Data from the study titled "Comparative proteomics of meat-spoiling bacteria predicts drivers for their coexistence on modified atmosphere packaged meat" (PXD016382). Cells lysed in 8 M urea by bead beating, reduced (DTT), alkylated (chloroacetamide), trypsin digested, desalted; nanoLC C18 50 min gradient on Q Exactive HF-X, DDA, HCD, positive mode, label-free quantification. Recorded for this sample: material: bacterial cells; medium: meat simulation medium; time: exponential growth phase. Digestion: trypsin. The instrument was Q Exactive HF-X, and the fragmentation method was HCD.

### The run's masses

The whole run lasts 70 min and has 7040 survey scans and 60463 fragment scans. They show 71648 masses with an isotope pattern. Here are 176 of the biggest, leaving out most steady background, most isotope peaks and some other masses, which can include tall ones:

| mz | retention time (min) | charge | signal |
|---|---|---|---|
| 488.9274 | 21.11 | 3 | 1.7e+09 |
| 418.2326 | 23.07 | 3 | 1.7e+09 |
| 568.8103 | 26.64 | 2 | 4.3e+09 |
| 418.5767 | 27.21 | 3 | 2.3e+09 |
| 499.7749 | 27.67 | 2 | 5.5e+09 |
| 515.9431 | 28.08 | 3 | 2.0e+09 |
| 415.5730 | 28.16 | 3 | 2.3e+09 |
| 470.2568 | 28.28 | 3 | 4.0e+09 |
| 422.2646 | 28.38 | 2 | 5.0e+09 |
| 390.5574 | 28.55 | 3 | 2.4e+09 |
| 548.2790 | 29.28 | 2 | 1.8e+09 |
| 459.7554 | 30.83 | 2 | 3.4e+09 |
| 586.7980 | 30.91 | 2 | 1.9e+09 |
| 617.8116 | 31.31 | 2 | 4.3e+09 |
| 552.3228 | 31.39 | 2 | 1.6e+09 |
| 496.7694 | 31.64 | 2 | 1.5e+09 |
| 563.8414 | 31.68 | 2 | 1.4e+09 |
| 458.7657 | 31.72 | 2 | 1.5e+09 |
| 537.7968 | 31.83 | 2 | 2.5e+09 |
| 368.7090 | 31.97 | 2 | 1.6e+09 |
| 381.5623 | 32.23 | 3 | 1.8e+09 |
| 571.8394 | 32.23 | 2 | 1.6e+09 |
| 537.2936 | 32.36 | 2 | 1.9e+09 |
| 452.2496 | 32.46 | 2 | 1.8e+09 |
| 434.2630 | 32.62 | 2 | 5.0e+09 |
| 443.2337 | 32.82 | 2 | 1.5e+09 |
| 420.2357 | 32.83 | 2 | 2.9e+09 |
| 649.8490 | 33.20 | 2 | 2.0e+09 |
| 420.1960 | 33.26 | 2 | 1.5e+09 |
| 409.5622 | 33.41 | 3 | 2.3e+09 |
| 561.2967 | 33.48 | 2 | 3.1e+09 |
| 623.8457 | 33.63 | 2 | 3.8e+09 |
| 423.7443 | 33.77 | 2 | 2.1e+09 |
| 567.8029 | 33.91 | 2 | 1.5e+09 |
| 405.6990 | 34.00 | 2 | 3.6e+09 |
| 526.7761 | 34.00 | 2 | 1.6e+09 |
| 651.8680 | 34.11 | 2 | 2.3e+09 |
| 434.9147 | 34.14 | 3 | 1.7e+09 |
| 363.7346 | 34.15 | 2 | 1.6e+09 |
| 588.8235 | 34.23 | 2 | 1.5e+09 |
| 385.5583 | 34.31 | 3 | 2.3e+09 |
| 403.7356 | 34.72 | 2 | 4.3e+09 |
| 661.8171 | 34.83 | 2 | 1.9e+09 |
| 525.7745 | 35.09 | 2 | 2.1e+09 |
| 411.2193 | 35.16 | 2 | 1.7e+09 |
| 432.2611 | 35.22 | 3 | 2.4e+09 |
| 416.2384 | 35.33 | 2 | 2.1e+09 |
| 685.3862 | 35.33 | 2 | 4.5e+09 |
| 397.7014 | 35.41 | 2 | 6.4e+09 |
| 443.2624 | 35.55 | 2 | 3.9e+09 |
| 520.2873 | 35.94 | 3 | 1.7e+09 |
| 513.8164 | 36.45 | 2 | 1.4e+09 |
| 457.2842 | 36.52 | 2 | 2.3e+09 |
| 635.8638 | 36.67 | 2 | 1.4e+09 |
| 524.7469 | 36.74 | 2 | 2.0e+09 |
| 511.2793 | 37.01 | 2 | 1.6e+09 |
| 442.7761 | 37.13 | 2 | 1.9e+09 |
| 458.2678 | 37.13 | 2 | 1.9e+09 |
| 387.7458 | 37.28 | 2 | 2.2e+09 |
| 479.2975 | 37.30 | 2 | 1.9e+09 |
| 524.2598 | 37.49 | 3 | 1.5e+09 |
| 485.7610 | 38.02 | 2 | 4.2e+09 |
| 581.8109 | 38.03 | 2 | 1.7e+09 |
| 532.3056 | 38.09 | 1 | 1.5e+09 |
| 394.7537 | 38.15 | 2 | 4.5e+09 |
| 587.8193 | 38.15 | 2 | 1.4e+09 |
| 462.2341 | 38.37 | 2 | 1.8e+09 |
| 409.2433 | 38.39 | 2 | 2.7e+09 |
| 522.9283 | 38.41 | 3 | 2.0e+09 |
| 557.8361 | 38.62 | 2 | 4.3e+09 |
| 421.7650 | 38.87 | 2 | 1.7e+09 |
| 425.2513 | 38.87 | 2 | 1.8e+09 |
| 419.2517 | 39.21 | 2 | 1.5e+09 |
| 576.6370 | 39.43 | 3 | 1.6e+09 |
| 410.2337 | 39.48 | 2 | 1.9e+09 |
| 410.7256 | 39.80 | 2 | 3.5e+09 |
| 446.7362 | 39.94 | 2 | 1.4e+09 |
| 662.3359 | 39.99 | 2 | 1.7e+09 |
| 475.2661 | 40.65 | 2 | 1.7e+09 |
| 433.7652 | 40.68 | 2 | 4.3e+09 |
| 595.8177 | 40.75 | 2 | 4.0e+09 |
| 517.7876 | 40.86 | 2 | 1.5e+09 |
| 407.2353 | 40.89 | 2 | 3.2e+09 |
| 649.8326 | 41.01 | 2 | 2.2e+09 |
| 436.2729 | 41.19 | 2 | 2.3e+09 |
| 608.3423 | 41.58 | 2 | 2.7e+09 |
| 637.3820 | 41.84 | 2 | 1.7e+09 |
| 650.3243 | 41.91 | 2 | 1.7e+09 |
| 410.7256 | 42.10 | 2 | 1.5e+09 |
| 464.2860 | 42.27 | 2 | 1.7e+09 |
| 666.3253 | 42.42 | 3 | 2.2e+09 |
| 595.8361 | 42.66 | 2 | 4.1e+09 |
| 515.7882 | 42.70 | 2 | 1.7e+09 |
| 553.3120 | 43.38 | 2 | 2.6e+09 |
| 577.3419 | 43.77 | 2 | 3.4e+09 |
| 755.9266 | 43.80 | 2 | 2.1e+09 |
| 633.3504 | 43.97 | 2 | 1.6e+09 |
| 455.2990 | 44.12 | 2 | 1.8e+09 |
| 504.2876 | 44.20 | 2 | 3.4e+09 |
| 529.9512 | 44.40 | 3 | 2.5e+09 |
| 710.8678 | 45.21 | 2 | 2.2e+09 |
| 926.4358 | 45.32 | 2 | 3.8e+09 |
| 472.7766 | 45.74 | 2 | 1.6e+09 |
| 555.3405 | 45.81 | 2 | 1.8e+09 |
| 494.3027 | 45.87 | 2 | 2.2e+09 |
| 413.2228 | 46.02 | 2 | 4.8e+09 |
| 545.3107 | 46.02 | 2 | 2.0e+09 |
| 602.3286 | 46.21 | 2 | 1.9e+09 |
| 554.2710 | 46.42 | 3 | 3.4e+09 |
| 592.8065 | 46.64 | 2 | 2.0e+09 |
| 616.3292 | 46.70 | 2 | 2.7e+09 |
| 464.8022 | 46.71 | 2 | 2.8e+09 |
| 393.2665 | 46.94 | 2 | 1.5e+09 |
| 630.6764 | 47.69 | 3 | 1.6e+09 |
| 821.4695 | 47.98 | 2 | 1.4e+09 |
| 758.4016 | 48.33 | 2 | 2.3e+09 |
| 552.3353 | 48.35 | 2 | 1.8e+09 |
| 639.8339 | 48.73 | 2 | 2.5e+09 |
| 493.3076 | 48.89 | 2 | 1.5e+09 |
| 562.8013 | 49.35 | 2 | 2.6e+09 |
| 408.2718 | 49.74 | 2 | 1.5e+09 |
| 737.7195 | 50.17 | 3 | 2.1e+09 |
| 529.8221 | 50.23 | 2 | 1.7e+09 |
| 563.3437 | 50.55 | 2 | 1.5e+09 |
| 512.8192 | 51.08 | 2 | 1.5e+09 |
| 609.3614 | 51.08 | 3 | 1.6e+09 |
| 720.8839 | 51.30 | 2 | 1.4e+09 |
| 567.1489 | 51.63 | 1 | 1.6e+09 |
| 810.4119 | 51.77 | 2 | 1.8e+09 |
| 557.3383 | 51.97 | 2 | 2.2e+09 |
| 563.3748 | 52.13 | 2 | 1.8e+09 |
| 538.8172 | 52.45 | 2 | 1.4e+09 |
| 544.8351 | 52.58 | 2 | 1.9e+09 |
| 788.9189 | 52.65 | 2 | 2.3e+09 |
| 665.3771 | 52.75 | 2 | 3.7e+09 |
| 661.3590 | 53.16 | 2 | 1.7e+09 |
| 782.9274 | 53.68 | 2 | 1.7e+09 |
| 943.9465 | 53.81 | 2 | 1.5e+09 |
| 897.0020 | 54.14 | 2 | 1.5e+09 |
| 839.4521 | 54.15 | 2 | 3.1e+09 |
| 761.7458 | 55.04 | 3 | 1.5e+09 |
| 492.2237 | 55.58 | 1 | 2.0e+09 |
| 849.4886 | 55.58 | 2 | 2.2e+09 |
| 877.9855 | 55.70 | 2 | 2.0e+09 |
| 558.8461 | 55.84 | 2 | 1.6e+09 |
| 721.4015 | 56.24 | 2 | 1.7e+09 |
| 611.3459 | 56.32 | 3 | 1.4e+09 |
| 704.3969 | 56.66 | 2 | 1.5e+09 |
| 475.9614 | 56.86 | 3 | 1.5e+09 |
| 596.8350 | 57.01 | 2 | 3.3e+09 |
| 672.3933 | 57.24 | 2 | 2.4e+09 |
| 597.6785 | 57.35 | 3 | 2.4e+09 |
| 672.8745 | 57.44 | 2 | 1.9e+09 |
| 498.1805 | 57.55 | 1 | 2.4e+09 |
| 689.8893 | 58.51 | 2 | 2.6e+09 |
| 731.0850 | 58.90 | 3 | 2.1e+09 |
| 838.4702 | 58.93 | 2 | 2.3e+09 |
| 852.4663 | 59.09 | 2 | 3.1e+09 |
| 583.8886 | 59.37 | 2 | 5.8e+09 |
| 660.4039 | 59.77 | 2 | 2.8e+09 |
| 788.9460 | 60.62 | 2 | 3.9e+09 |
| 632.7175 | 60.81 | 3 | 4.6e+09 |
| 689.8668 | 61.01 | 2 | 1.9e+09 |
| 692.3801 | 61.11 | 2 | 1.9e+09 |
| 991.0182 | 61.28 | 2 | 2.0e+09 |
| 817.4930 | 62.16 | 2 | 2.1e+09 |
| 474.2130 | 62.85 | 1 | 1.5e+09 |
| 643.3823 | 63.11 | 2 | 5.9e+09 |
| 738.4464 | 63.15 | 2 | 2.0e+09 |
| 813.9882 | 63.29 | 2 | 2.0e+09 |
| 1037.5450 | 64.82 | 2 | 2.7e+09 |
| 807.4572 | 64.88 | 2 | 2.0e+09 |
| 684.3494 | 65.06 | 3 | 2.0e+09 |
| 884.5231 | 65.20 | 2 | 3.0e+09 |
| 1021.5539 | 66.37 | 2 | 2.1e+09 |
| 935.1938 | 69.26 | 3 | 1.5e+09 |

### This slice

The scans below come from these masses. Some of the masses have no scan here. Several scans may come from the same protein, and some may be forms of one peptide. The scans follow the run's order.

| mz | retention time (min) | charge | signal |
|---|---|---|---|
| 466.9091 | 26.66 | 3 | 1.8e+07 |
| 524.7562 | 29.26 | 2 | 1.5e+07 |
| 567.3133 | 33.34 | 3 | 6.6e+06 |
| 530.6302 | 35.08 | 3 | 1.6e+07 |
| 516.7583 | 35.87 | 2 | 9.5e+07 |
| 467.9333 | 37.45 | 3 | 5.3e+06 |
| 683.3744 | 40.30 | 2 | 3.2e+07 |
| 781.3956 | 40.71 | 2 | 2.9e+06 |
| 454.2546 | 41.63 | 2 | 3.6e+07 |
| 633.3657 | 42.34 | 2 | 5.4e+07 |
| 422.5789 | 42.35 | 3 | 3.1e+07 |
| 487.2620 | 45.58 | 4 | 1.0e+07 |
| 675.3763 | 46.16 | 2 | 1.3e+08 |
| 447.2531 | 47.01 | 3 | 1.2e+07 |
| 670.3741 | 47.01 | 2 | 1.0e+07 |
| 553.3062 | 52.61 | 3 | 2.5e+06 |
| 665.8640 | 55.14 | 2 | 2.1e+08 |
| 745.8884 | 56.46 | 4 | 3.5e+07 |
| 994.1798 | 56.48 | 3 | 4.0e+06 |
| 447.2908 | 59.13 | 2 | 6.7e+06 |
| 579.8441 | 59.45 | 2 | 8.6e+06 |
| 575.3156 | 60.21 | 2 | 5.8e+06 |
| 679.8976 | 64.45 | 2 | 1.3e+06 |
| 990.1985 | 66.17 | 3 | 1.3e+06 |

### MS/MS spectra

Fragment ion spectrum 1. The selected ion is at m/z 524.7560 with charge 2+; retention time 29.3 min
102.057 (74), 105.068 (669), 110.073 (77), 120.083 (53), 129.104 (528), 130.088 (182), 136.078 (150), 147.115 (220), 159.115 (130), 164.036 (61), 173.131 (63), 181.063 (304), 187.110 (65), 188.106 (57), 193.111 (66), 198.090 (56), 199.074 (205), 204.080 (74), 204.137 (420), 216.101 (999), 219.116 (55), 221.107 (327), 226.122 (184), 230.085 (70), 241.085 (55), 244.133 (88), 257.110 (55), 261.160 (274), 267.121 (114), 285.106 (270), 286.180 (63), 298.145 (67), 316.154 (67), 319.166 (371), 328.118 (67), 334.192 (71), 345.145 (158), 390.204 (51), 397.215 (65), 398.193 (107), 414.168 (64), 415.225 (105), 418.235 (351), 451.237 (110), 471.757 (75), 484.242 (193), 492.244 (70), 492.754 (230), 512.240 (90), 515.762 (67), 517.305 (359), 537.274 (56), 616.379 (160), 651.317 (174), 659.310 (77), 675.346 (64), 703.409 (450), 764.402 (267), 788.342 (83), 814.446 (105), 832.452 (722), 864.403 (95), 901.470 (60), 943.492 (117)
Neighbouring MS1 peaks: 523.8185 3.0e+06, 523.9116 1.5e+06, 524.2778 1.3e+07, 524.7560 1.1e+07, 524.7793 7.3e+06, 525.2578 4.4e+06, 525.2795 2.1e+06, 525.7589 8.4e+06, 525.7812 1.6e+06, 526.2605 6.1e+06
Annotated peaks:
mz,ion
147.12,y1 +K
261.16,y2 +N
390.20,y3 +E
537.27,y4 +F
651.32,y5 +N
764.40,y6 +L
901.47,y7 +H
451.24,y7++
285.11,b2 +M(+15.99)H
398.19,b3 +L
512.24,b4 +N
659.31,b5 +F
788.34,b6 +E
129.10,y1-H2O
130.09,y1-NH3
244.13,y2-NH3
221.11,b2-CH4SO
334.19,b3-CH4SO
257.11,a2
484.24,a4
492.75,precursor-CH4SO++
102.06,imm(E)
110.07,imm(H)
120.08,imm(F)
Suggested sequence: M(+15.99)HLNFENK
Est. probability: 99%
From: Enoyl-[acyl-carrier-protein] reductase [NADH] (fabI, A0A1D2KV25)
Probably co-isolated: SQESVVVDGK, charge 2, m/z 524.28; its peaks: y2 204.14, b2 216.10, y3 319.17, b3 345.15, y4 418.24, y5 517.31, y6 616.38, y7 703.41, y8 832.45

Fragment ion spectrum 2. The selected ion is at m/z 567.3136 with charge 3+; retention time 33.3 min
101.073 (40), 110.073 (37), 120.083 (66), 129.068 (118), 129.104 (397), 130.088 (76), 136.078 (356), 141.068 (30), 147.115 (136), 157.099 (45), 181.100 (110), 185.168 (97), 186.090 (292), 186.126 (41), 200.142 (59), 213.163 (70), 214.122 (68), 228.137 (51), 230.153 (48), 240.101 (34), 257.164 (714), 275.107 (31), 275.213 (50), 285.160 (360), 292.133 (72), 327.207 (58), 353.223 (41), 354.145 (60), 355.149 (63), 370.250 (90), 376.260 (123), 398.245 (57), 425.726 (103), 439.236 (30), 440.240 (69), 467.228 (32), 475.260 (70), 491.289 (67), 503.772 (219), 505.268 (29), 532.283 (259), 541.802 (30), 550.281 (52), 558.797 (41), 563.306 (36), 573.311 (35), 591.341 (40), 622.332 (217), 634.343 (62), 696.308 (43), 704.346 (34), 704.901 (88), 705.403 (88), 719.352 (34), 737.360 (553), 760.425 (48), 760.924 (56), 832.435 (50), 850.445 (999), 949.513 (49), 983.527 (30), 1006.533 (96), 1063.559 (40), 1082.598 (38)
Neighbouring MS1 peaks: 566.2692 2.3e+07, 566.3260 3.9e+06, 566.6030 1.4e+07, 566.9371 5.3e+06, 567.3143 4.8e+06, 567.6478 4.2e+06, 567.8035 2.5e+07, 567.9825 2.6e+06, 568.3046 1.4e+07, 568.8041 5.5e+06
Annotated peaks:
mz,ion
147.12,y1 +K
983.53,y8
1082.60,y9 +V
541.80,y9++
591.34,y10++ +V
704.90,y12++ +NL
292.13,b2 +YQ
129.10,y1-H2O
130.09,y1-NH3
200.14,y2-H2O
760.43,y13-NH3++
275.11,b2-NH3
101.07,imm(Q)
110.07,imm(H)
136.08,imm(Y)
705.40,y12++ 13C
760.92,y13-NH3++ 13C
Suggested sequence: YQNLVVEHKEELAK
Est. probability: 90%
From: Malonate-semialdehyde dehydrogenase (mmsA, A0A1D2LHN9)

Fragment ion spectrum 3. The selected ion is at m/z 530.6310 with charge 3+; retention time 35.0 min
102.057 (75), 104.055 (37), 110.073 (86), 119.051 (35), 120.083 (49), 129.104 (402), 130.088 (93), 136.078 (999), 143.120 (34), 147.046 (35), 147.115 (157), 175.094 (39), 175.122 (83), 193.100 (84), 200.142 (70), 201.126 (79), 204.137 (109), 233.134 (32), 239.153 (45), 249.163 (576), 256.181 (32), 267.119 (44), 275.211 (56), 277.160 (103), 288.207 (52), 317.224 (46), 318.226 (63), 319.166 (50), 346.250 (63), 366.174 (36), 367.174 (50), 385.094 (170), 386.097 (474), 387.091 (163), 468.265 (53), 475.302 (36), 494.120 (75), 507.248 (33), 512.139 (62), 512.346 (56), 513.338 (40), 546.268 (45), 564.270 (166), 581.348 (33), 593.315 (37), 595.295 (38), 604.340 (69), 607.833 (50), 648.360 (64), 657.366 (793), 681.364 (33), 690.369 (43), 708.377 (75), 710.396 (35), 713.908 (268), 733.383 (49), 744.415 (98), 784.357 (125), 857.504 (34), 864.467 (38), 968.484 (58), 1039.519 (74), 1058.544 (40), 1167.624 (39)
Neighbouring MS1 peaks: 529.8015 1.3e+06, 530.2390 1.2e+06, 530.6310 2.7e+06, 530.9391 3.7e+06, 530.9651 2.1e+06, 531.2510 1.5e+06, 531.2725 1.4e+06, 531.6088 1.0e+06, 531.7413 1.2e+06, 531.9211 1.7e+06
Annotated peaks:
mz,ion
175.12,y1 +R
288.21,y2 +I
657.37,y12++
713.91,y13++ +I
277.16,b2 +YI
648.36,y12-H2O++
249.16,a2
102.06,imm(E)
136.08,imm(Y)
Suggested sequence: YIEIGLNEGAELIR
Est. probability: 70%
From: Malonate-semialdehyde dehydrogenase (mmsA, A0A1D2LHN9), if the peptide is right

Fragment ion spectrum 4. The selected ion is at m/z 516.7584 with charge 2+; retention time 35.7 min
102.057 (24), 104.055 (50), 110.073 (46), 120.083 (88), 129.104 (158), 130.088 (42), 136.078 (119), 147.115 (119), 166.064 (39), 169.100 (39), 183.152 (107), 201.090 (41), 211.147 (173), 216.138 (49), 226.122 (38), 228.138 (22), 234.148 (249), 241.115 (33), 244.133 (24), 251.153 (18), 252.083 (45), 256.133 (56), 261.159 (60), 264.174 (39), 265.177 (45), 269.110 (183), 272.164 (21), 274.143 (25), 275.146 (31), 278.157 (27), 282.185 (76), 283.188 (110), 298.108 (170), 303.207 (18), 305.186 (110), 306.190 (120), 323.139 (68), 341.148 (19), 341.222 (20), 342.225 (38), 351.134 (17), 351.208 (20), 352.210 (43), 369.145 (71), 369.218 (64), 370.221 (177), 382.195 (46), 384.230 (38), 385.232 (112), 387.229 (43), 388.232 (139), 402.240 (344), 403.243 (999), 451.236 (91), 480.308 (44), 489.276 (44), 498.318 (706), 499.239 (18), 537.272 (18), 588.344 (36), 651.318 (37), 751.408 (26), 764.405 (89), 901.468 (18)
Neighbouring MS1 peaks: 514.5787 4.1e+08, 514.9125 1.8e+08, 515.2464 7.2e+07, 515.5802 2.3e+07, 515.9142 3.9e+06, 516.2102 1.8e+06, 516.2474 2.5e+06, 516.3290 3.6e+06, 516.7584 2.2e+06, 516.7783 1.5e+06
Relative to scan 1, the neutral mass is about 16.00 Da lighter. Recurring here: scan 1's y1, y2, y4, y5, y6, y7 and y7++. Shifted by that mass: scan 1's b2 to 269.11, b3 to 382.20.
Annotated peaks:
mz,ion
147.12,y1 +K
261.16,y2 +N
537.27,y4 +FE
651.32,y5 +N
764.41,y6 +L
901.47,y7 +H
451.24,y7++
269.11,b2 +MH
382.20,b3 +L
129.10,y1-H2O
130.09,y1-NH3
244.13,y2-NH3
241.12,a2
102.06,imm(E)
104.06,imm(M)
110.07,imm(H)
120.08,imm(F)
Suggested sequence: MHLNFENK
Est. probability: 99%
From: Enoyl-[acyl-carrier-protein] reductase [NADH] (fabI, A0A1D2KV25)

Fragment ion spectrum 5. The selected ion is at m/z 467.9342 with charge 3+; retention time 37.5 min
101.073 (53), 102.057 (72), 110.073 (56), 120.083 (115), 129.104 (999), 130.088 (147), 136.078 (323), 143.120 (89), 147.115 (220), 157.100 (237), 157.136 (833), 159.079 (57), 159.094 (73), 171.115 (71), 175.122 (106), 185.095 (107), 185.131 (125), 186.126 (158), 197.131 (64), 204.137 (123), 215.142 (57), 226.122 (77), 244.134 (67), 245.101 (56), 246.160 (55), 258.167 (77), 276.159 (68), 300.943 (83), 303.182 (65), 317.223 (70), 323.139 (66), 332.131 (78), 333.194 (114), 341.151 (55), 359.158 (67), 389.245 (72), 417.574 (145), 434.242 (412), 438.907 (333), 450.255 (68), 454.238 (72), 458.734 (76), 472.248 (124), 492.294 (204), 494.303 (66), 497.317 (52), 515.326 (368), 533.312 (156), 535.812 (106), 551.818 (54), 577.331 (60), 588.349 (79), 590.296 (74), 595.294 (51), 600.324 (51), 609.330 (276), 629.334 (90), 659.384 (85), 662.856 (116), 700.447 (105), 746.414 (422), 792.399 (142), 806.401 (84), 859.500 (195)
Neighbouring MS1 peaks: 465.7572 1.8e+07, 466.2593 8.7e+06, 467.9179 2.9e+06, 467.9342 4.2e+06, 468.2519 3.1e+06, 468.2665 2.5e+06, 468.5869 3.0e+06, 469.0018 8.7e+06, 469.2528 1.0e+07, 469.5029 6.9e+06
Annotated peaks:
mz,ion
147.12,y1 +K
276.16,y2 +E
389.25,y3 +I
588.35,y5 +AQ
659.38,y6 +A
746.41,y7 +S
859.50,y8 +I
494.30,y9++ +K
551.82,y10++ +D
609.33,y11++ +D
185.13,b2 +AI
129.10,y1-H2O
130.09,y1-NH3
600.32,y11-H2O++
434.24,b9-H2O++
157.14,a2
359.16,int DDK
472.25,int IDDK
101.07,imm(Q)
102.06,imm(E)
Suggested sequence: AIDDKISAAQIEK
Est. probability: 90%
From: Putative HTH-type transcriptional regulator, MarR family (BTBSAS_50124, A0A2X0Q366)
Probably co-isolated: SPM(+15.99)SPWGKPTLGK, charge 3, m/z 467.92; its peaks: b2 185.10, y2 204.14, y3 317.22, b3 332.13, y5 515.33, y7 700.45

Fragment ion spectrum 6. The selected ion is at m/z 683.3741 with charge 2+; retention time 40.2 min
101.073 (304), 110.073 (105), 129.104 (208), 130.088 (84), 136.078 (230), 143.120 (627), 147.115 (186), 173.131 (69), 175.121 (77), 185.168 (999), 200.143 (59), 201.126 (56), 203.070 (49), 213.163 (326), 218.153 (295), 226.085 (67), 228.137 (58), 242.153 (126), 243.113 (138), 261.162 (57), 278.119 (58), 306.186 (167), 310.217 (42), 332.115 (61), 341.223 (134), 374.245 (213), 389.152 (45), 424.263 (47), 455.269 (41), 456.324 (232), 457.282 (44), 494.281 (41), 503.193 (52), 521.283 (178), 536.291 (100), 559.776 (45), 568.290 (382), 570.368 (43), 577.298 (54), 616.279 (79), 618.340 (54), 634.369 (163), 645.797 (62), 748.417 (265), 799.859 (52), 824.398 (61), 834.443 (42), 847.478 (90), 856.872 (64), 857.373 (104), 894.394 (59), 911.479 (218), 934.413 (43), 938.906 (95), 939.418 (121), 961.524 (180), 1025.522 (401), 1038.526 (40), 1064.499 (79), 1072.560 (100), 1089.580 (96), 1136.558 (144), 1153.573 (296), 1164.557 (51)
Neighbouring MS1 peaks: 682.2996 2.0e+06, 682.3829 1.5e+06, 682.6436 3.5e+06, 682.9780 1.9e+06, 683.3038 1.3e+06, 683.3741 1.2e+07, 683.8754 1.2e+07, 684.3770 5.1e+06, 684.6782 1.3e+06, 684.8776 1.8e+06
Annotated peaks:
mz,ion
147.12,y1 +K
218.15,y2 +A
374.25,y4 +GV
521.28,y5 +M(+15.99)
634.37,y6 +L
748.42,y7 +N
911.48,y8 +Y
1025.52,y9 +N
577.30,y10++ +Q
213.16,b2 +VI
341.22,b3 +Q
455.27,b4 +N
618.34,b5 +Y
129.10,y1-H2O
130.09,y1-NH3
200.14,y2-H2O
201.13,y2-NH3
457.28,y5-CH4SO
570.37,y6-CH4SO
847.48,y8-CH4SO
961.52,y9-CH4SO
1089.58,y10-CH4SO
1136.56,y10-NH3
185.17,a2
228.14,int NL
242.15,int IQ
243.11,int QN
278.12,int NY
101.07,imm(Q)
136.08,imm(Y)
Suggested sequence: VIQNYNLM(+15.99)GVAK
Est. probability: 99%
From: Enoyl-[acyl-carrier-protein] reductase [NADH] (fabI, A0A1D2KV25)

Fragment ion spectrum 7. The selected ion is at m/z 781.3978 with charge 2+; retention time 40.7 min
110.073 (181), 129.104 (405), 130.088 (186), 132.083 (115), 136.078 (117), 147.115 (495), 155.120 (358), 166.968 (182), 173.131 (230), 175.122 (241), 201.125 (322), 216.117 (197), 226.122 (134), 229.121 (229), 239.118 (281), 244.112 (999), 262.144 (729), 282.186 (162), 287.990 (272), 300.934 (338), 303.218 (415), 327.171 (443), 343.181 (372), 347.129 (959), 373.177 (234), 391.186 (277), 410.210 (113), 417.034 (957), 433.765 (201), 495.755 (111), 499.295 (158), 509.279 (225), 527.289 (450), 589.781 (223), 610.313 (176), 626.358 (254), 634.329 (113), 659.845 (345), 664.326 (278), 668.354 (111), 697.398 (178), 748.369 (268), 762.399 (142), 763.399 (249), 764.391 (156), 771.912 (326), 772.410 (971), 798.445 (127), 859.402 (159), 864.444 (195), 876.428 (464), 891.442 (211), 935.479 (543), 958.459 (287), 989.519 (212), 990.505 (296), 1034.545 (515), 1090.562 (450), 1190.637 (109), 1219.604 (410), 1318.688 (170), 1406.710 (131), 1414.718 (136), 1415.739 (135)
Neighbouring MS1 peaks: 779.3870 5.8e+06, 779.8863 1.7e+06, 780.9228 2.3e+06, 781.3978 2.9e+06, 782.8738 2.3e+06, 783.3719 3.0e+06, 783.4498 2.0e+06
Annotated peaks:
mz,ion
175.12,y1 +R
303.22,y2 +K
634.33,y5 +SED
748.37,y6 +N
876.43,y7 +Q
989.52,y8 +I
1090.56,y9 +T
1219.60,y10 +E
610.31,y10++
1318.69,y11 +V
659.85,y11++
244.11,b2 +GW
343.18,b3 +V
859.40,y7-NH3
668.35,b6-H2O
216.12,a2
373.18,int EDK
Suggested sequence: GWVETIQNSEDKR
Est. probability: 99%
From: Putative HTH-type transcriptional regulator, MarR family (BTBSAS_50124, A0A2X0Q366)

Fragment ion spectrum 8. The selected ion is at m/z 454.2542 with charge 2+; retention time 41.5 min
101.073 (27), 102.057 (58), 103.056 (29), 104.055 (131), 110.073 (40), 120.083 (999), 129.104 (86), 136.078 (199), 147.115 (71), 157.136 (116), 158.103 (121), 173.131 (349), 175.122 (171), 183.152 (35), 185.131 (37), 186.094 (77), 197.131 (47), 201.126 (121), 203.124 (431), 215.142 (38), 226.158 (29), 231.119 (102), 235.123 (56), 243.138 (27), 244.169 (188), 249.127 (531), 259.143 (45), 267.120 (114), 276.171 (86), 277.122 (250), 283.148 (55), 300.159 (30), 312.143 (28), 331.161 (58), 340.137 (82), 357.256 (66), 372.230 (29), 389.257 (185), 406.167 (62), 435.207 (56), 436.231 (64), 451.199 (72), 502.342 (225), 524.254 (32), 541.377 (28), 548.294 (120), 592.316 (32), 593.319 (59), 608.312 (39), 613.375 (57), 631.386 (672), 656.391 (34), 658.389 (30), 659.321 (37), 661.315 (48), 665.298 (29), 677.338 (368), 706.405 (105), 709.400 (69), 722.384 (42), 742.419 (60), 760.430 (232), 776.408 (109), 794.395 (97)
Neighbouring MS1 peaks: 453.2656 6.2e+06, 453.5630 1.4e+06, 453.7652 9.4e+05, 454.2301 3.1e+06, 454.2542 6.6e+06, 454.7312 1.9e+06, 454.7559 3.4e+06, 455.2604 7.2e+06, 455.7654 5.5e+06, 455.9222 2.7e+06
Annotated peaks:
mz,ion
175.12,y1 +R
276.17,y2 +T
389.26,y3 +I
502.34,y4 +L
631.39,y5 +E
760.43,y6 +Q(+0.98)
277.12,b2 +FQ(+0.98)
406.17,b3 +E
259.14,y2-NH3
372.23,y3-NH3
613.38,y5-H2O
742.42,y6-H2O
249.13,a2
197.13,int IT-H2O
215.14,int IT
243.14,int EL
102.06,imm(E)
120.08,imm(F)
Suggested sequence: FQ(+0.98)ELITR
Est. probability: 99%
From: Malonate-semialdehyde dehydrogenase (iolA, A0AAW9JSD8, Carnobacterium maltaromaticum)

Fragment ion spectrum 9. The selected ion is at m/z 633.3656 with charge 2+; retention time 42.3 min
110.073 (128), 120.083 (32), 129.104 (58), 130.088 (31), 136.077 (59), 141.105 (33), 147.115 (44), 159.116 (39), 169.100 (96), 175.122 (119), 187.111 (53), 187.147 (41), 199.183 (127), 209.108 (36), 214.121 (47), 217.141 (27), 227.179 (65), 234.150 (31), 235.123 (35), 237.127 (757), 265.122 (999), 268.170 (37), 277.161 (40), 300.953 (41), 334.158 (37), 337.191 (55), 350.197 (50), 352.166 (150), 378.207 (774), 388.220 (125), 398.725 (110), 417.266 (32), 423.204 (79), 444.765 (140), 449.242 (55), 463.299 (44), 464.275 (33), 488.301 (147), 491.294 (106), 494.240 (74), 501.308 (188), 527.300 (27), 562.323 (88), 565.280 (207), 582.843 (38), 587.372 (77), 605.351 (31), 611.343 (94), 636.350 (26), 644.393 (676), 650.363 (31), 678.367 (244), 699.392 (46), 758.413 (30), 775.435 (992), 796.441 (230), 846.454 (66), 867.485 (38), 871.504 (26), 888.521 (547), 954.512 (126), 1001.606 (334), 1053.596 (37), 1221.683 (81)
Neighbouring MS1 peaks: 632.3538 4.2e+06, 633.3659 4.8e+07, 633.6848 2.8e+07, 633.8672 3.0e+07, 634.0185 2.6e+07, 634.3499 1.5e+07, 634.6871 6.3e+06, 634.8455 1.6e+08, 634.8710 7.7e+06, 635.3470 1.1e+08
Annotated peaks:
mz,ion
175.12,y1 +R
417.27,y3 +NK
488.30,y4 +A
587.37,y5 +V
644.39,y6 +G
775.44,y7 +M
388.22,y7++
888.52,y8 +I
444.77,y8++
1001.61,y9 +L
501.31,y9++
582.84,y10++ +Y
265.12,b2 +TY
378.21,b3 +L
491.29,b4 +I
758.41,y7-NH3
237.13,a2
463.30,a4
199.18,int LI-CO
227.18,int LI
277.16,int YL
136.08,imm(Y)
Suggested sequence: TYLIMGVANKR
Est. probability: 99%
From: Enoyl-[acyl-carrier-protein] reductase [NADH] (fabI, A0A1D2KV25)

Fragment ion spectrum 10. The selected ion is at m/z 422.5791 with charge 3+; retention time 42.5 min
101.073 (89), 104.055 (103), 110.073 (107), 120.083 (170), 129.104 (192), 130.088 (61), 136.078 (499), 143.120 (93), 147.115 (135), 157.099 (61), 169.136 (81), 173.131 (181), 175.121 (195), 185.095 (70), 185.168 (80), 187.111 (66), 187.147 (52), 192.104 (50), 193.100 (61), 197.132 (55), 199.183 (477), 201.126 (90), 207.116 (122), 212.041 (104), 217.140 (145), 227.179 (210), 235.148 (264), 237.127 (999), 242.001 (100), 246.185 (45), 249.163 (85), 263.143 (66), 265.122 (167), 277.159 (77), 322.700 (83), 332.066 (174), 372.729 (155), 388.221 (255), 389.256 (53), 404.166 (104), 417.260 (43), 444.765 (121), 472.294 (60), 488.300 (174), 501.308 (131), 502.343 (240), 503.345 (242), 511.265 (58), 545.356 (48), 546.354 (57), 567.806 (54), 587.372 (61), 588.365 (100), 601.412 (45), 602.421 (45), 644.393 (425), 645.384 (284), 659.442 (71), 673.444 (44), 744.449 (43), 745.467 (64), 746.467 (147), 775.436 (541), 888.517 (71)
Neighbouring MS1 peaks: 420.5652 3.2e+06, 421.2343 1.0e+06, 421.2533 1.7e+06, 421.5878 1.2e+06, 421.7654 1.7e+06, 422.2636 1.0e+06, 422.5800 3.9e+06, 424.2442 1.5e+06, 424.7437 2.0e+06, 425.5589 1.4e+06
Same neutral mass as scan 9, at another charge and at about the same time. The peaks in common include that scan's y4, y5, y6, y7, y7++, y8, y8++ and y9++.
Annotated peaks:
mz,ion
175.12,y1 +R
417.26,y3 +NK
488.30,y4 +A
587.37,y5 +V
644.39,y6 +G
322.70,y6++
775.44,y7 +M
388.22,y7++
888.52,y8 +I
444.77,y8++
501.31,y9++ +L
265.12,b2 +TY
237.13,a2
129.10,int GV-CO
157.10,int GV
199.18,int LI-CO
227.18,int LI
249.16,int YL-CO
277.16,int YL
104.06,imm(M)
136.08,imm(Y)
Suggested sequence: TYLIMGVANKR
Est. probability: 99%
From: Enoyl-[acyl-carrier-protein] reductase [NADH] (fabI, A0A1D2KV25)

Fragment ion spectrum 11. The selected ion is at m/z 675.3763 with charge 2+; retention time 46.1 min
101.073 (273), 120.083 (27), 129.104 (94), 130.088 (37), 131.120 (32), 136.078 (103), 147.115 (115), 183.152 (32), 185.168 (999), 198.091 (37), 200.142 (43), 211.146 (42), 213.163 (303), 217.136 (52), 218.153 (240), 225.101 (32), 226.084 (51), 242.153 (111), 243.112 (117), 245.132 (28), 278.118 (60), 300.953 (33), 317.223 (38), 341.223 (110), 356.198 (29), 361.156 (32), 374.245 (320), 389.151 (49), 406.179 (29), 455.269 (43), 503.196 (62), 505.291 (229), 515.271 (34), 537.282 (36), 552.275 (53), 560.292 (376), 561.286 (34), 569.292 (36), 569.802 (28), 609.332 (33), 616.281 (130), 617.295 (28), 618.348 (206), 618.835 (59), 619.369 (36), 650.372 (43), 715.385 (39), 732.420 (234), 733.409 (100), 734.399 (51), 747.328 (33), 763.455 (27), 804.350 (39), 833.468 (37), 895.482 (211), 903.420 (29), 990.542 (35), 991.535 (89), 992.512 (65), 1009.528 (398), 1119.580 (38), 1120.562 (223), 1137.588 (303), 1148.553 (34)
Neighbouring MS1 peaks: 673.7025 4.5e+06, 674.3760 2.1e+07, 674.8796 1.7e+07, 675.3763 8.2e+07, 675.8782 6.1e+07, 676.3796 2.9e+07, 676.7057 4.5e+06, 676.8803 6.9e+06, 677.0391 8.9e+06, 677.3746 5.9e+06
Relative to scan 6, this peptide measures about 16.00 Da lighter. Shared peaks include that scan's b2, b3, b4, y1, y2 and y4. Moved by the same mass, divided by the ion's charge: scan 6's y5 to 505.29, y7 to 732.42, y8 to 895.48, y9 to 1009.53, y10++ to 569.29.
Annotated peaks:
mz,ion
147.12,y1 +K
218.15,y2 +A
317.22,y3 +V
374.25,y4 +G
505.29,y5 +M
732.42,y7 +NL
895.48,y8 +Y
1009.53,y9 +N
1137.59,y10 +Q
569.29,y10++
213.16,b2 +VI
341.22,b3 +Q
455.27,b4 +N
129.10,y1-H2O
130.09,y1-NH3
200.14,y2-H2O
715.39,y7-NH3
1120.56,y10-NH3
185.17,a2
242.15,int IQ
243.11,int QN
278.12,int NY
356.20,int IQN
406.18,int QNY
101.07,imm(Q)
136.08,imm(Y)
Suggested sequence: VIQNYNLMGVAK
Est. probability: 99%
From: Enoyl-[acyl-carrier-protein] reductase [NADH] (fabI, A0A1D2KV25)

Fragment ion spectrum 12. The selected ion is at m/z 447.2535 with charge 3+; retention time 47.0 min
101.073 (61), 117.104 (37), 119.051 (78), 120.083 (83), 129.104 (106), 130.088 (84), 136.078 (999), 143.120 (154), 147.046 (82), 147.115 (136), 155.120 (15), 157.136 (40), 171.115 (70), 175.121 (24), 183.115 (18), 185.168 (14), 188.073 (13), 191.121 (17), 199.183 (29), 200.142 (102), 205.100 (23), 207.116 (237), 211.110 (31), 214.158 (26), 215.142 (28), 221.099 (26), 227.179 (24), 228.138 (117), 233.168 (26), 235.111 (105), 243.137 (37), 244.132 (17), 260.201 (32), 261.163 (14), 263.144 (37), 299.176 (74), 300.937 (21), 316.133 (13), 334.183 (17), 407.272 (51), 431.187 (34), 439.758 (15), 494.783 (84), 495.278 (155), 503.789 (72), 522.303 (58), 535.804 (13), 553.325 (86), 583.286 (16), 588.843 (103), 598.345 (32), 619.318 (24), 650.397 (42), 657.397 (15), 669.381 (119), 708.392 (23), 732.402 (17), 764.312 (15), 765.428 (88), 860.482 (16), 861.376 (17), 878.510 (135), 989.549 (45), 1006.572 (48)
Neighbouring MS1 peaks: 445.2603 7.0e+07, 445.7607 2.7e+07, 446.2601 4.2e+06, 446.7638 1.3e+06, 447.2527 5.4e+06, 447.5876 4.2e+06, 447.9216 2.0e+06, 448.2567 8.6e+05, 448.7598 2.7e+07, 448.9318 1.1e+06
Annotated peaks:
mz,ion
147.12,y1 +K
260.20,y2 +L
407.27,y3 +F
522.30,y4 +D
650.40,y5 +K
765.43,y6 +D
878.51,y7 +I
439.76,y7++
1006.57,y8 +Q
503.79,y8++
553.33,y9++ +V
588.84,y10++ +A
235.11,b2 +YA
334.18,b3 +V
129.10,y1-H2O
130.09,y1-NH3
989.55,y8-NH3
494.78,y8-H2O++
495.28,y8-NH3++
207.12,a2
143.12,int AV-CO
171.12,int AV
200.14,int VQ-CO
228.14,int VQ
233.17,int FL-CO
244.13,int DK
261.16,int FL
299.18,int AVQ
101.07,imm(Q)
120.08,imm(F)
136.08,imm(Y)
Suggested sequence: YAVQIDKDFLK
Est. probability: 99%
From: Putative HTH-type transcriptional regulator, MarR family (BTBSAS_50124, A0A2X0Q366)

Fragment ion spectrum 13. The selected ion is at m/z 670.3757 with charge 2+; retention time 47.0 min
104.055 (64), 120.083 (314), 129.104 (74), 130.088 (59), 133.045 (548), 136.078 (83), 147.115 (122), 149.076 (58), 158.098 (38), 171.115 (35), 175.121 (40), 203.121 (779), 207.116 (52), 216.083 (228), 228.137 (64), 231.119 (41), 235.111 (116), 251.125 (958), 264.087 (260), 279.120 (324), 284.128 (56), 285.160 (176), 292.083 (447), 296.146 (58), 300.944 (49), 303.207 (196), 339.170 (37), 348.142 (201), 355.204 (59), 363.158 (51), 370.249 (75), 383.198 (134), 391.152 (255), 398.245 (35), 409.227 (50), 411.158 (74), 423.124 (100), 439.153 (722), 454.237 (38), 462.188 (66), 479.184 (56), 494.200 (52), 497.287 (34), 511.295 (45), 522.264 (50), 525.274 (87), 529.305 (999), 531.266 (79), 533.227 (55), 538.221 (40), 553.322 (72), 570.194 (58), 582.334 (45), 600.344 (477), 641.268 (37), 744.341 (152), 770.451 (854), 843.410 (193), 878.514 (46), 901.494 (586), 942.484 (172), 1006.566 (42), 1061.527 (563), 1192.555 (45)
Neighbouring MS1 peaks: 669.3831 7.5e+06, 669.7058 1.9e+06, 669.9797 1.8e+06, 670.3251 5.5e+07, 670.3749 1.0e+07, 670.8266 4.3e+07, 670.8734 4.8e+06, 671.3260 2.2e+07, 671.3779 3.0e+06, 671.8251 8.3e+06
Same neutral mass as scan 12, at another charge and at about the same time. Recurring here: that scan's b2, y1, y7, y8 and y9++.
Annotated peaks:
mz,ion
147.12,y1 +K
878.51,y7
1006.57,y8 +Q
553.32,y9++ +V
235.11,b2 +YA
129.10,y1-H2O
130.09,y1-NH3
207.12,a2
120.08,imm(F)
136.08,imm(Y)
Suggested sequence: YAVQIDKDFLK
Est. probability: 90%
From: Putative HTH-type transcriptional regulator, MarR family (BTBSAS_50124, A0A2X0Q366)
Probably co-isolated: IGNIVVGYDYAR, charge 2, m/z 670.36; its peaks: b2 171.12, y1 175.12, b3 285.16, b4 398.25, y3 409.23, y6 744.34, y7 843.41, y8 942.48

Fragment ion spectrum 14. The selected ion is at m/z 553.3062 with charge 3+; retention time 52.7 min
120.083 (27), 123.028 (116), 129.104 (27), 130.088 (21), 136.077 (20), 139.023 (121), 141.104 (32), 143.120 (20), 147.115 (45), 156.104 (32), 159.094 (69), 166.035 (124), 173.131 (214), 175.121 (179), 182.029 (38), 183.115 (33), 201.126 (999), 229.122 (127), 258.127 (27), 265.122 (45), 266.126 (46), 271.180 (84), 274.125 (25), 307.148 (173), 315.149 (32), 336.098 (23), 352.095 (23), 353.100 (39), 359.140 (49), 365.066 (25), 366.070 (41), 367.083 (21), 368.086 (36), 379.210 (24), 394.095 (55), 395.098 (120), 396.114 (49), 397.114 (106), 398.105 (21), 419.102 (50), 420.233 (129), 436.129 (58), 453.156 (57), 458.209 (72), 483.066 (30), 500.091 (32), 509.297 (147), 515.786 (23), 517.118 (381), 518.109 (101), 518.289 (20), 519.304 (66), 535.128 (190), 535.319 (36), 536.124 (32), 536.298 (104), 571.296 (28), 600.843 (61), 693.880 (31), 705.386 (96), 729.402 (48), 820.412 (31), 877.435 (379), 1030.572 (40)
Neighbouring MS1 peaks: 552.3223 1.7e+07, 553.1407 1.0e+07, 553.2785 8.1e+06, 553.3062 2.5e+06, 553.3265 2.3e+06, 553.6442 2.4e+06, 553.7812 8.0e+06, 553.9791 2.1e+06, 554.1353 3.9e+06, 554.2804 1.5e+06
Annotated peaks:
mz,ion
147.12,y1 +K
1030.57,y10
515.79,y10++
600.84,y12++ +GI
693.88,y13++ +W
729.40,y14++ +A
201.13,b2 +SI
129.10,y1-H2O
130.09,y1-NH3
183.12,b2-H2O
173.13,a2
315.15,int AWG
159.09,imm(W)
Suggested sequence: SIAWGIAQELDKAGAK
Est. probability: 90%
From: Enoyl-[acyl-carrier-protein] reductase [NADH] (fabI, A0A1D2KV25)
Probably co-isolated: DIGDWVIC(+57.02)K, charge 2, m/z 553.28; its peaks: b2 229.12, y2 307.15, y3 420.23, y4 519.30, y5 705.39, y6 820.41, y7 877.44

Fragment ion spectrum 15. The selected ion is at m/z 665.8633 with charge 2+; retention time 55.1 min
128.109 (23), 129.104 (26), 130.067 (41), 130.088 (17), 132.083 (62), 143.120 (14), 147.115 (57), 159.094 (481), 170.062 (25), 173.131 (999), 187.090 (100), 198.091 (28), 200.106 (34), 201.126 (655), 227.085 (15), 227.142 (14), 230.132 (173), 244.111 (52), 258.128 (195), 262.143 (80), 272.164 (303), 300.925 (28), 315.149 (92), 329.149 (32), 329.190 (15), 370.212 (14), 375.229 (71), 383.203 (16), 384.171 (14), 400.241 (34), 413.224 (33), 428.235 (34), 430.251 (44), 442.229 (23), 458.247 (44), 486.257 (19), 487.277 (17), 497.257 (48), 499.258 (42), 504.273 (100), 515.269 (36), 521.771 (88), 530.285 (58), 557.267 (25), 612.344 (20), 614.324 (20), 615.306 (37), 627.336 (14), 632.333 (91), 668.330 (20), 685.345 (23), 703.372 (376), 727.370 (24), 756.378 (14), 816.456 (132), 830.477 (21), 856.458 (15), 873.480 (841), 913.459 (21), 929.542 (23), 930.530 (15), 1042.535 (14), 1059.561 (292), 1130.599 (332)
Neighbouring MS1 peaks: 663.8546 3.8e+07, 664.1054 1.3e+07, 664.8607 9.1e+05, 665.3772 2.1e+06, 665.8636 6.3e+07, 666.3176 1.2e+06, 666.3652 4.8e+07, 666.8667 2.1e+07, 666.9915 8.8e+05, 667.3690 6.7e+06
Against scan 14, the neutral mass is about 327.18 Da lighter. Recurring here: scan 14's b2 and y1. Shifted by that mass, divided by the ion's charge: that scan's y10 to 703.37 (y6 here), y13++ to 530.29 (y9++ here).
Annotated peaks:
mz,ion
147.12,y1 +K
262.14,y2 +D
375.23,y3 +L
504.27,y4 +E
632.33,y5 +Q
703.37,y6 +A
816.46,y7 +I
873.48,y8 +G
1059.56,y9 +W
530.29,y9++
1130.60,y10 +A
201.13,b2 +SI
272.16,b3 +A
458.25,b4 +W
515.27,b5 +G
129.10,y1-H2O
130.09,y1-NH3
614.32,y5-H2O
615.31,y5-NH3
856.46,y8-NH3
428.24,y8-H2O++
1042.54,y9-NH3
521.77,y9-NH3++
497.26,b5-H2O
173.13,a2
430.25,a4
487.28,a5
200.11,int AQ
230.13,int AW-CO
244.11,int WG
258.13,int AW
315.15,int AWG
329.15,int AQE
370.21,int GIAQ
159.09,imm(W)
Suggested sequence: SIAWGIAQELDK
Est. probability: 99%
From: Enoyl-[acyl-carrier-protein] reductase [NADH] (fabI, A0A1D2KV25)

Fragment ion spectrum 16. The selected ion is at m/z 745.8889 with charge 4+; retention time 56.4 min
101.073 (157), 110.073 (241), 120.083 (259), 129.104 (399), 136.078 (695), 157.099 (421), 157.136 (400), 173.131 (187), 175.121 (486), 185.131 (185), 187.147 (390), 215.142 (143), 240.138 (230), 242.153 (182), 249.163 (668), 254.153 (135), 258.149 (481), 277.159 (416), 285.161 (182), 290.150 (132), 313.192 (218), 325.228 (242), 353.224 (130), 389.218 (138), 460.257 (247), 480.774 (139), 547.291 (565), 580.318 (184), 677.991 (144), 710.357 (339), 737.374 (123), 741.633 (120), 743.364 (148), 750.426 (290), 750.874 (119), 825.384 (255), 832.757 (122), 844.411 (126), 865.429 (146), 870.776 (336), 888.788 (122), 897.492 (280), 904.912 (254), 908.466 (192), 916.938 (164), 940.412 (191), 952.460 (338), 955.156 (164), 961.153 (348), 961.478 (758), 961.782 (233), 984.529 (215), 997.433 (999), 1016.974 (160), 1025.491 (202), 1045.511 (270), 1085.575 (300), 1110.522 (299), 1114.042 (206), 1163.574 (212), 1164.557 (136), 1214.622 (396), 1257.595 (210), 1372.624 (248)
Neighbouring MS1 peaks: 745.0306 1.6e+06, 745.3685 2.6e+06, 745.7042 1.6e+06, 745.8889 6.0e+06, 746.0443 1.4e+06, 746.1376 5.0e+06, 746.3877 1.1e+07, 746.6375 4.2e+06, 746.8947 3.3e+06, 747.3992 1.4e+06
Annotated peaks:
mz,ion
175.12,y1 +R
290.15,y2 +D
389.22,y3 +V
460.26,y4 +A
547.29,y5 +S
710.36,y6 +Y
825.38,y7 +D
940.41,y8 +D
997.43,y9 +G
1110.52,y10 +L
1257.60,y11 +F
1372.62,y12 +D
916.94,y16++
952.46,y17++ +A
1045.51,y19++ +SV
1114.04,y20++ +H
1163.57,y21++ +V
832.76,y23+++ +GI
870.78,y24+++ +N
908.47,y25+++ +L
961.15,y27+++ +GT
157.10,b2 +VG
258.15,b3 +T
240.14,b3-H2O
353.22,b4-H2O
480.77,b10-H2O++
129.10,a2
741.63,precursor-NH3++++
187.15,int TL-CO
215.14,int TL
285.16,int LNG
110.07,imm(H)
120.08,imm(F)
136.08,imm(Y)
961.48,y27+++ 13C
Suggested sequence: VGTLNGIVHSVAFANKDFLGDDYSAVDR
Est. probability: 99%
From: Enoyl-[acyl-carrier-protein] reductase [NADH] (fabI, A0A1D2KV25)

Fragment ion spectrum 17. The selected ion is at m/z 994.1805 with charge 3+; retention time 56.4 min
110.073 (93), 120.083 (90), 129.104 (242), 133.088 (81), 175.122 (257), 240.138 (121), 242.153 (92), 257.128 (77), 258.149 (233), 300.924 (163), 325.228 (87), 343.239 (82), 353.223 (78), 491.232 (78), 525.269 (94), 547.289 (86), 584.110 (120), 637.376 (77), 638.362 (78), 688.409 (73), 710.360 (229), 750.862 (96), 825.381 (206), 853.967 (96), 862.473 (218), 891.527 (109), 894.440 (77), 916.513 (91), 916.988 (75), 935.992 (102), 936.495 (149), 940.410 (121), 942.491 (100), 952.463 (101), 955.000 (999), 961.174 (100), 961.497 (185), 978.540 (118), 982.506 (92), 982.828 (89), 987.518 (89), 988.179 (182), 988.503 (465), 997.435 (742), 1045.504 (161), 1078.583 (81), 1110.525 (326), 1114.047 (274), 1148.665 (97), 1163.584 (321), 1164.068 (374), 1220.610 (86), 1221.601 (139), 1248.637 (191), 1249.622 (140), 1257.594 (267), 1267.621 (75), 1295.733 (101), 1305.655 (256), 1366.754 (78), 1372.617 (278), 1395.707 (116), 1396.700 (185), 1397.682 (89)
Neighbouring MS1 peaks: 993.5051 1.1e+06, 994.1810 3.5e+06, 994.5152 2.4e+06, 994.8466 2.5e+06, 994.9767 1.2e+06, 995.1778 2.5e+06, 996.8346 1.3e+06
Same neutral mass as scan 16, at another charge and at about the same time. Recurring here: scan 16's y9, y10, y11, y12, y17++, y19++, y20++ and y21++.
Annotated peaks:
mz,ion
175.12,y1 +R
547.29,y5
710.36,y6 +Y
825.38,y7 +D
940.41,y8 +D
997.44,y9 +G
1110.53,y10 +L
1257.59,y11 +F
1372.62,y12 +D
750.86,y13++ +K
952.46,y17++
1045.50,y19++ +SV
1114.05,y20++ +H
1163.58,y21++ +V
1248.64,y23++ +GI
1305.66,y24++ +N
258.15,b3 +VGT
891.53,b9
978.54,b10 +S
1148.67,b12 +VA
1295.73,b13 +F
1366.75,b14 +A
862.47,b17++ +NKD
935.99,b18++ +F
1078.58,b21++ +LGD
240.14,b3-H2O
353.22,b4-H2O
525.27,b6-NH3
637.38,b7-H2O
638.36,b7-NH3
853.97,b17-NH3++
129.10,a2
988.18,precursor-H2O+++
988.50,precursor-NH3+++
110.07,imm(H)
120.08,imm(F)
936.50,b18++ 13C
Suggested sequence: VGTLNGIVHSVAFANKDFLGDDYSAVDR
Est. probability: 99%
From: Enoyl-[acyl-carrier-protein] reductase [NADH] (fabI, A0A1D2KV25)

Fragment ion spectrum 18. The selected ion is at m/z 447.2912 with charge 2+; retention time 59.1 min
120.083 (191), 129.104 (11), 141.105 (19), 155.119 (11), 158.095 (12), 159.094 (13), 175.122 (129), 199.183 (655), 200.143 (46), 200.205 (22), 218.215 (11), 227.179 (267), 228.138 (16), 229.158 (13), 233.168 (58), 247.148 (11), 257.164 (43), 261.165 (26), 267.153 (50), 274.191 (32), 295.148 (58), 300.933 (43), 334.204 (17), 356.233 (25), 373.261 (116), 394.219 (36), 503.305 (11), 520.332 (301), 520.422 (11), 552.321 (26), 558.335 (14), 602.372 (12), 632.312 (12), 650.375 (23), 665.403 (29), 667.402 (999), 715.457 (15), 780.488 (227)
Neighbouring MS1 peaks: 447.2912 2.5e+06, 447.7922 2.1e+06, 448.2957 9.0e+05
Annotated peaks:
mz,ion
175.12,y1 +R
274.19,y2 +V
373.26,y3 +V
520.33,y4 +F
667.40,y5 +F
334.20,y5++
780.49,y6 +L
227.18,b2 +IL
158.10,y1-NH3
257.16,y2-NH3
650.38,y5-NH3
503.31,b4-H2O
199.18,a2
233.17,int LF-CO
247.15,int FV
261.17,int LF
267.15,int FF-CO
295.15,int FF
394.22,int FFV
120.08,imm(F)
Suggested sequence: ILFFVVR
Est. probability: 99%
From: Putative HTH-type transcriptional regulator, MarR family (BTBSAS_50124, A0A2X0Q366)

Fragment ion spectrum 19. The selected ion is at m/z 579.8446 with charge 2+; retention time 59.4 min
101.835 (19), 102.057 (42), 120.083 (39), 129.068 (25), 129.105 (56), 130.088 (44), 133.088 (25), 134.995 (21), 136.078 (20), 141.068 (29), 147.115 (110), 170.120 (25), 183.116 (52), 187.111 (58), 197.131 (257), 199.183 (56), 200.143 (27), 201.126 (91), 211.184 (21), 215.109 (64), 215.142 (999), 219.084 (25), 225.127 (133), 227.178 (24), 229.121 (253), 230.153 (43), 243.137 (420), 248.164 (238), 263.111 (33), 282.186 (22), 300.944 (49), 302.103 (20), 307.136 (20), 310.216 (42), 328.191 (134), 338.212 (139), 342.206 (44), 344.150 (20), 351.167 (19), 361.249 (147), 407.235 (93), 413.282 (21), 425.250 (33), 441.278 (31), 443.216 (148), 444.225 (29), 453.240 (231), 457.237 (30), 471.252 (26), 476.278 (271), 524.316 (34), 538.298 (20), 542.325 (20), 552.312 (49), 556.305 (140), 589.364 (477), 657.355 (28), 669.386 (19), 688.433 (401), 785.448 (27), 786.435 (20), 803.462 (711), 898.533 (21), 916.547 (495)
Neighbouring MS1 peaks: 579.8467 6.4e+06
Annotated peaks:
mz,ion
147.12,y1 +K
248.16,y2 +T
361.25,y3 +I
476.28,y4 +D
589.36,y5 +L
688.43,y6 +V
803.46,y7 +D
916.55,y8 +L
243.14,b2 +EL
471.25,b4 +LD
129.11,y1-H2O
130.09,y1-NH3
230.15,y2-H2O
785.45,y7-H2O
786.44,y7-NH3
898.53,y8-H2O
225.13,b2-H2O
338.21,b3-H2O
453.24,b4-H2O
552.31,b5-H2O
102.06,a1
215.14,a2
199.18,int LL-CO
201.13,int LD-CO
227.18,int LL
229.12,int LD
328.19,int LDV
342.21,int LLD
441.28,int LLDV
Suggested sequence: ELLDVLDITK
Est. probability: 99%
From: Putative HTH-type transcriptional regulator, MarR family (BTBSAS_50124, A0A2X0Q366)

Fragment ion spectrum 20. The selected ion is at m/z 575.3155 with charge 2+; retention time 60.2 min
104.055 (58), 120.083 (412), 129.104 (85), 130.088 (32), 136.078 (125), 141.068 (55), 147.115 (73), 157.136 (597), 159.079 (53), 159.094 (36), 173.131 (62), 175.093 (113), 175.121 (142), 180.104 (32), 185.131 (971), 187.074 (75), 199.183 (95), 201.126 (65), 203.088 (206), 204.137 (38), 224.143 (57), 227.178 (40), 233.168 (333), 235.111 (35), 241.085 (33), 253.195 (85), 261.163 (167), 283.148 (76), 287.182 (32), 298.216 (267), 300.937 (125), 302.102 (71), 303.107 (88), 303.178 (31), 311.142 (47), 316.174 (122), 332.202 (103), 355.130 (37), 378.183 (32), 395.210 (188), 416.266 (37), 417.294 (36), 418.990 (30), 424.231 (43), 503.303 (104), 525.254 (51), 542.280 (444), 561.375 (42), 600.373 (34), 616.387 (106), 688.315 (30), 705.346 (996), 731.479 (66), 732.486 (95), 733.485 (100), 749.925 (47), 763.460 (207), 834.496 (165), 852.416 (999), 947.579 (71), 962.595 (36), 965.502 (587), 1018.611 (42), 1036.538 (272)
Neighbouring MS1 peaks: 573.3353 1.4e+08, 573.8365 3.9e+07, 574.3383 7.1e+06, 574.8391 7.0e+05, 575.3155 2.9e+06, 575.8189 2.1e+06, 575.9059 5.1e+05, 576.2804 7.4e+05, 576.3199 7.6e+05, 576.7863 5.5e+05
Annotated peaks:
mz,ion
175.12,y1 +R
395.21,y3 +GY
542.28,y4 +F
705.35,y5 +Y
852.42,y6 +F
965.50,y7 +L
1036.54,y8 +A
185.13,b2 +LA
298.22,b3 +L
378.18,y3-NH3
525.25,y4-NH3
688.32,y5-NH3
157.14,a2
233.17,int LF-CO
261.16,int LF
283.15,int FY-CO
311.14,int FY
332.20,int ALF
424.23,int LFY
120.08,imm(F)
136.08,imm(Y)
Suggested sequence: LALFYFGYR
Est. probability: 99%
From: Putative HTH-type transcriptional regulator, MarR family (BTBSAS_50124, A0A2X0Q366)

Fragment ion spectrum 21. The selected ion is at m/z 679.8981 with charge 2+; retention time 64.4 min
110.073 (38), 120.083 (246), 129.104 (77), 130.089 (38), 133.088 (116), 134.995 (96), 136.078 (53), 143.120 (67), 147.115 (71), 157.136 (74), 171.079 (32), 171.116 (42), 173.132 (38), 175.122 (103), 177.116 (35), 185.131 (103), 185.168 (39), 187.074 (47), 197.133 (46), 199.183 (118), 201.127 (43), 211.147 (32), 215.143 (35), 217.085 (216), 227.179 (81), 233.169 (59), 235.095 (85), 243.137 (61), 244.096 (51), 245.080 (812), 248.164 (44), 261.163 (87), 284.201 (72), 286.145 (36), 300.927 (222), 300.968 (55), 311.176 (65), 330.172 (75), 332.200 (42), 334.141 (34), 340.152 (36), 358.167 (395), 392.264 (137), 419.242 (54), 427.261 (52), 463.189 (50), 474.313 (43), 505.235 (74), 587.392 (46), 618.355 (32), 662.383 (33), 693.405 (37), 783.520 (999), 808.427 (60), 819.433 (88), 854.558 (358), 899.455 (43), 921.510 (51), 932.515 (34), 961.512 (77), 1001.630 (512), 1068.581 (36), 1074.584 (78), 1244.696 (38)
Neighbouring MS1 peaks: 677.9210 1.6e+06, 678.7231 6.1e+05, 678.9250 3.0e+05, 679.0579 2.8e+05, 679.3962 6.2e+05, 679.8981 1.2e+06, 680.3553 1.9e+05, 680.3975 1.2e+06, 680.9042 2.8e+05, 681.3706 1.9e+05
Annotated peaks:
mz,ion
175.12,y1 +R
474.31,y4 +SIV
587.39,y5 +L
783.52,y7 +PV
392.26,y7++
854.56,y8 +A
1001.63,y9 +F
245.08,b2 +DE
358.17,b3 +I
505.24,b4 +F
340.15,b3-H2O
217.09,a2
330.17,a3
173.13,int LS-CO
197.13,int PV
201.13,int LS
215.14,int EI-CO
233.17,int IF-CO
243.14,int EI
261.16,int IF
332.20,int IFA
120.08,imm(F)
Suggested sequence: DEIFAPVLSIVR
Est. probability: 99%
From: Malonate-semialdehyde dehydrogenase (mmsA, A0A1D2LHN9)

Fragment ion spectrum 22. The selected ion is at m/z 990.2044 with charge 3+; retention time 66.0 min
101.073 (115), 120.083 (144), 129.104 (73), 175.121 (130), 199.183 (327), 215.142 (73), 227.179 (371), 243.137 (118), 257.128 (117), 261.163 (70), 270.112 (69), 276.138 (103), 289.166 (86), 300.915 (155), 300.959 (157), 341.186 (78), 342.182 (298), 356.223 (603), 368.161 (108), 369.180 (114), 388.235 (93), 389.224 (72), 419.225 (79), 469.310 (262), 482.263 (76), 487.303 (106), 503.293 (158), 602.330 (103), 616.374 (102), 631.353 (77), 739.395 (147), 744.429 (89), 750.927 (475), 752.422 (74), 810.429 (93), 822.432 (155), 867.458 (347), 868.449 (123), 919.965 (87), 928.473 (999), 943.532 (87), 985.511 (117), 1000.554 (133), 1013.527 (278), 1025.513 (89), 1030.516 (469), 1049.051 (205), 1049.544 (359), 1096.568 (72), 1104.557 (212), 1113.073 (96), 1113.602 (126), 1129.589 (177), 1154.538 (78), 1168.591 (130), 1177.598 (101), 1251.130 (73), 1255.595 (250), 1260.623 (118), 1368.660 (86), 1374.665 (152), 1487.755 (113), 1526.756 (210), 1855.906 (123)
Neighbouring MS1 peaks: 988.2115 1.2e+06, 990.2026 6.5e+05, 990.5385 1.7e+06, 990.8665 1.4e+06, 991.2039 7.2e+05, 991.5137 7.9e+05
Annotated peaks:
mz,ion
175.12,y1 +R
289.17,y2 +N
388.24,y3 +V
487.30,y4 +V
602.33,y5 +D
739.40,y6 +H
810.43,y7 +A
867.46,y8 +G
1030.52,y9 +Y
1129.59,y10 +V
1260.62,y11 +M
1374.67,y12 +N
1487.76,y13 +L
822.43,y15++ +GV
1855.91,y17 +PD
928.47,y17++
1013.53,y19++ +GL
1049.05,y20++ +A
1113.07,y21++ +Q
227.18,b2 +LI
356.22,b3 +E
469.31,b4 +L
616.37,b5 +F
744.43,b6 +Q
943.53,b8 +QA
1000.55,b9 +G
919.97,y17-NH3++
1104.56,y21-NH3++
1168.59,y22-NH3++
199.18,a2
215.14,int IE-CO
243.14,int IE
257.13,int QQ
261.16,int LF
270.11,int PDG
276.14,int FQ
369.18,int PDGV
389.22,int LFQ
482.26,int PDGVL
503.29,int IELF
101.07,imm(Q)
120.08,imm(F)
1049.54,y20++ 13C
Suggested sequence: LIELFQQAGLPDGVLNMVYGAHDVVNR
Est. probability: 90%
From: Malonate-semialdehyde dehydrogenase (mmsA, A0A1D2LHN9)
Probably co-isolated: VNQIGTLTETFDAIEMAK, charge 2, m/z 991.02; its peaks: b3 342.18, y9 1025.51, y11 1255.60, y14 1526.76

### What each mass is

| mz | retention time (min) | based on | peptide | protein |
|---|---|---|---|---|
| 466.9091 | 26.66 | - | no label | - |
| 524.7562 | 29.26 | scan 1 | M(+15.99)HLNFENK | fabI |
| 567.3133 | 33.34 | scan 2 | YQNLVVEHKEELAK | mmsA |
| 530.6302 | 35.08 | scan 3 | YIEIGLNEGAELIR (uncertain) | mmsA, if the peptide is right |
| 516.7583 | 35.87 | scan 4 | MHLNFENK | fabI |
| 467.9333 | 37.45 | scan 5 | AIDDKISAAQIEK | Putative HTH-type transcriptional regulator, MarR family (A0A2X0Q366) |
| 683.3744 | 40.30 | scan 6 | VIQNYNLM(+15.99)GVAK | fabI |
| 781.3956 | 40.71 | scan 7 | GWVETIQNSEDKR | Putative HTH-type transcriptional regulator, MarR family (A0A2X0Q366) |
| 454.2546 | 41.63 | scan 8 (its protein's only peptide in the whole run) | FQ(+0.98)ELITR | iolA (rests on one peptide) |
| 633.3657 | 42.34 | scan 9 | TYLIMGVANKR | fabI |
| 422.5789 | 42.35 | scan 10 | TYLIMGVANKR | fabI |
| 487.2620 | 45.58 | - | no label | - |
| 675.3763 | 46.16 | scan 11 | VIQNYNLMGVAK | fabI |
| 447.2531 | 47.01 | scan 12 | YAVQIDKDFLK | Putative HTH-type transcriptional regulator, MarR family (A0A2X0Q366) |
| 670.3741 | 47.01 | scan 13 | YAVQIDKDFLK | Putative HTH-type transcriptional regulator, MarR family (A0A2X0Q366) |
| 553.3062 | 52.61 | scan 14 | SIAWGIAQELDKAGAK | fabI |
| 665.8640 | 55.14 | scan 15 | SIAWGIAQELDK | fabI |
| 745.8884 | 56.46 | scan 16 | VGTLNGIVHSVAFANKDFLGDDYSAVDR | fabI |
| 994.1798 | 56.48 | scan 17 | VGTLNGIVHSVAFANKDFLGDDYSAVDR | fabI |
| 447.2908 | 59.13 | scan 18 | ILFFVVR | Putative HTH-type transcriptional regulator, MarR family (A0A2X0Q366) |
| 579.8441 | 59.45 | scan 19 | ELLDVLDITK | Putative HTH-type transcriptional regulator, MarR family (A0A2X0Q366) |
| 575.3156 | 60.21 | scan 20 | LALFYFGYR | Putative HTH-type transcriptional regulator, MarR family (A0A2X0Q366) |
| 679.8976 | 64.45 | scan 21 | DEIFAPVLSIVR | mmsA |
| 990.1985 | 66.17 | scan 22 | LIELFQQAGLPDGVLNMVYGAHDVVNR | mmsA |

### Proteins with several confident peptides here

- Scans 1, 4, 6, 9, 10, 11, 14, 15, 16 and 17: 6 peptides of Enoyl-[acyl-carrier-protein] reductase [NADH] (fabI, A0A1D2KV25). These scans cover residues 1-35, 87-114 and 158-169 of its 262 residues.
- Scans 2, 21 and 22: 3 peptides of Malonate-semialdehyde dehydrogenase (mmsA, A0A1D2LHN9). These scans cover residues 75-88, 188-214 and 381-392 of its 486 residues. Scan 3 may belong here too.
- Scans 5, 7, 12, 13, 18, 19 and 20: 6 peptides of Putative HTH-type transcriptional regulator, MarR family (BTBSAS_50124, A0A2X0Q366). These scans cover residues 15-23, 45-51, 59-68, 82-94, 106-118 and 141-151 of its 154 residues.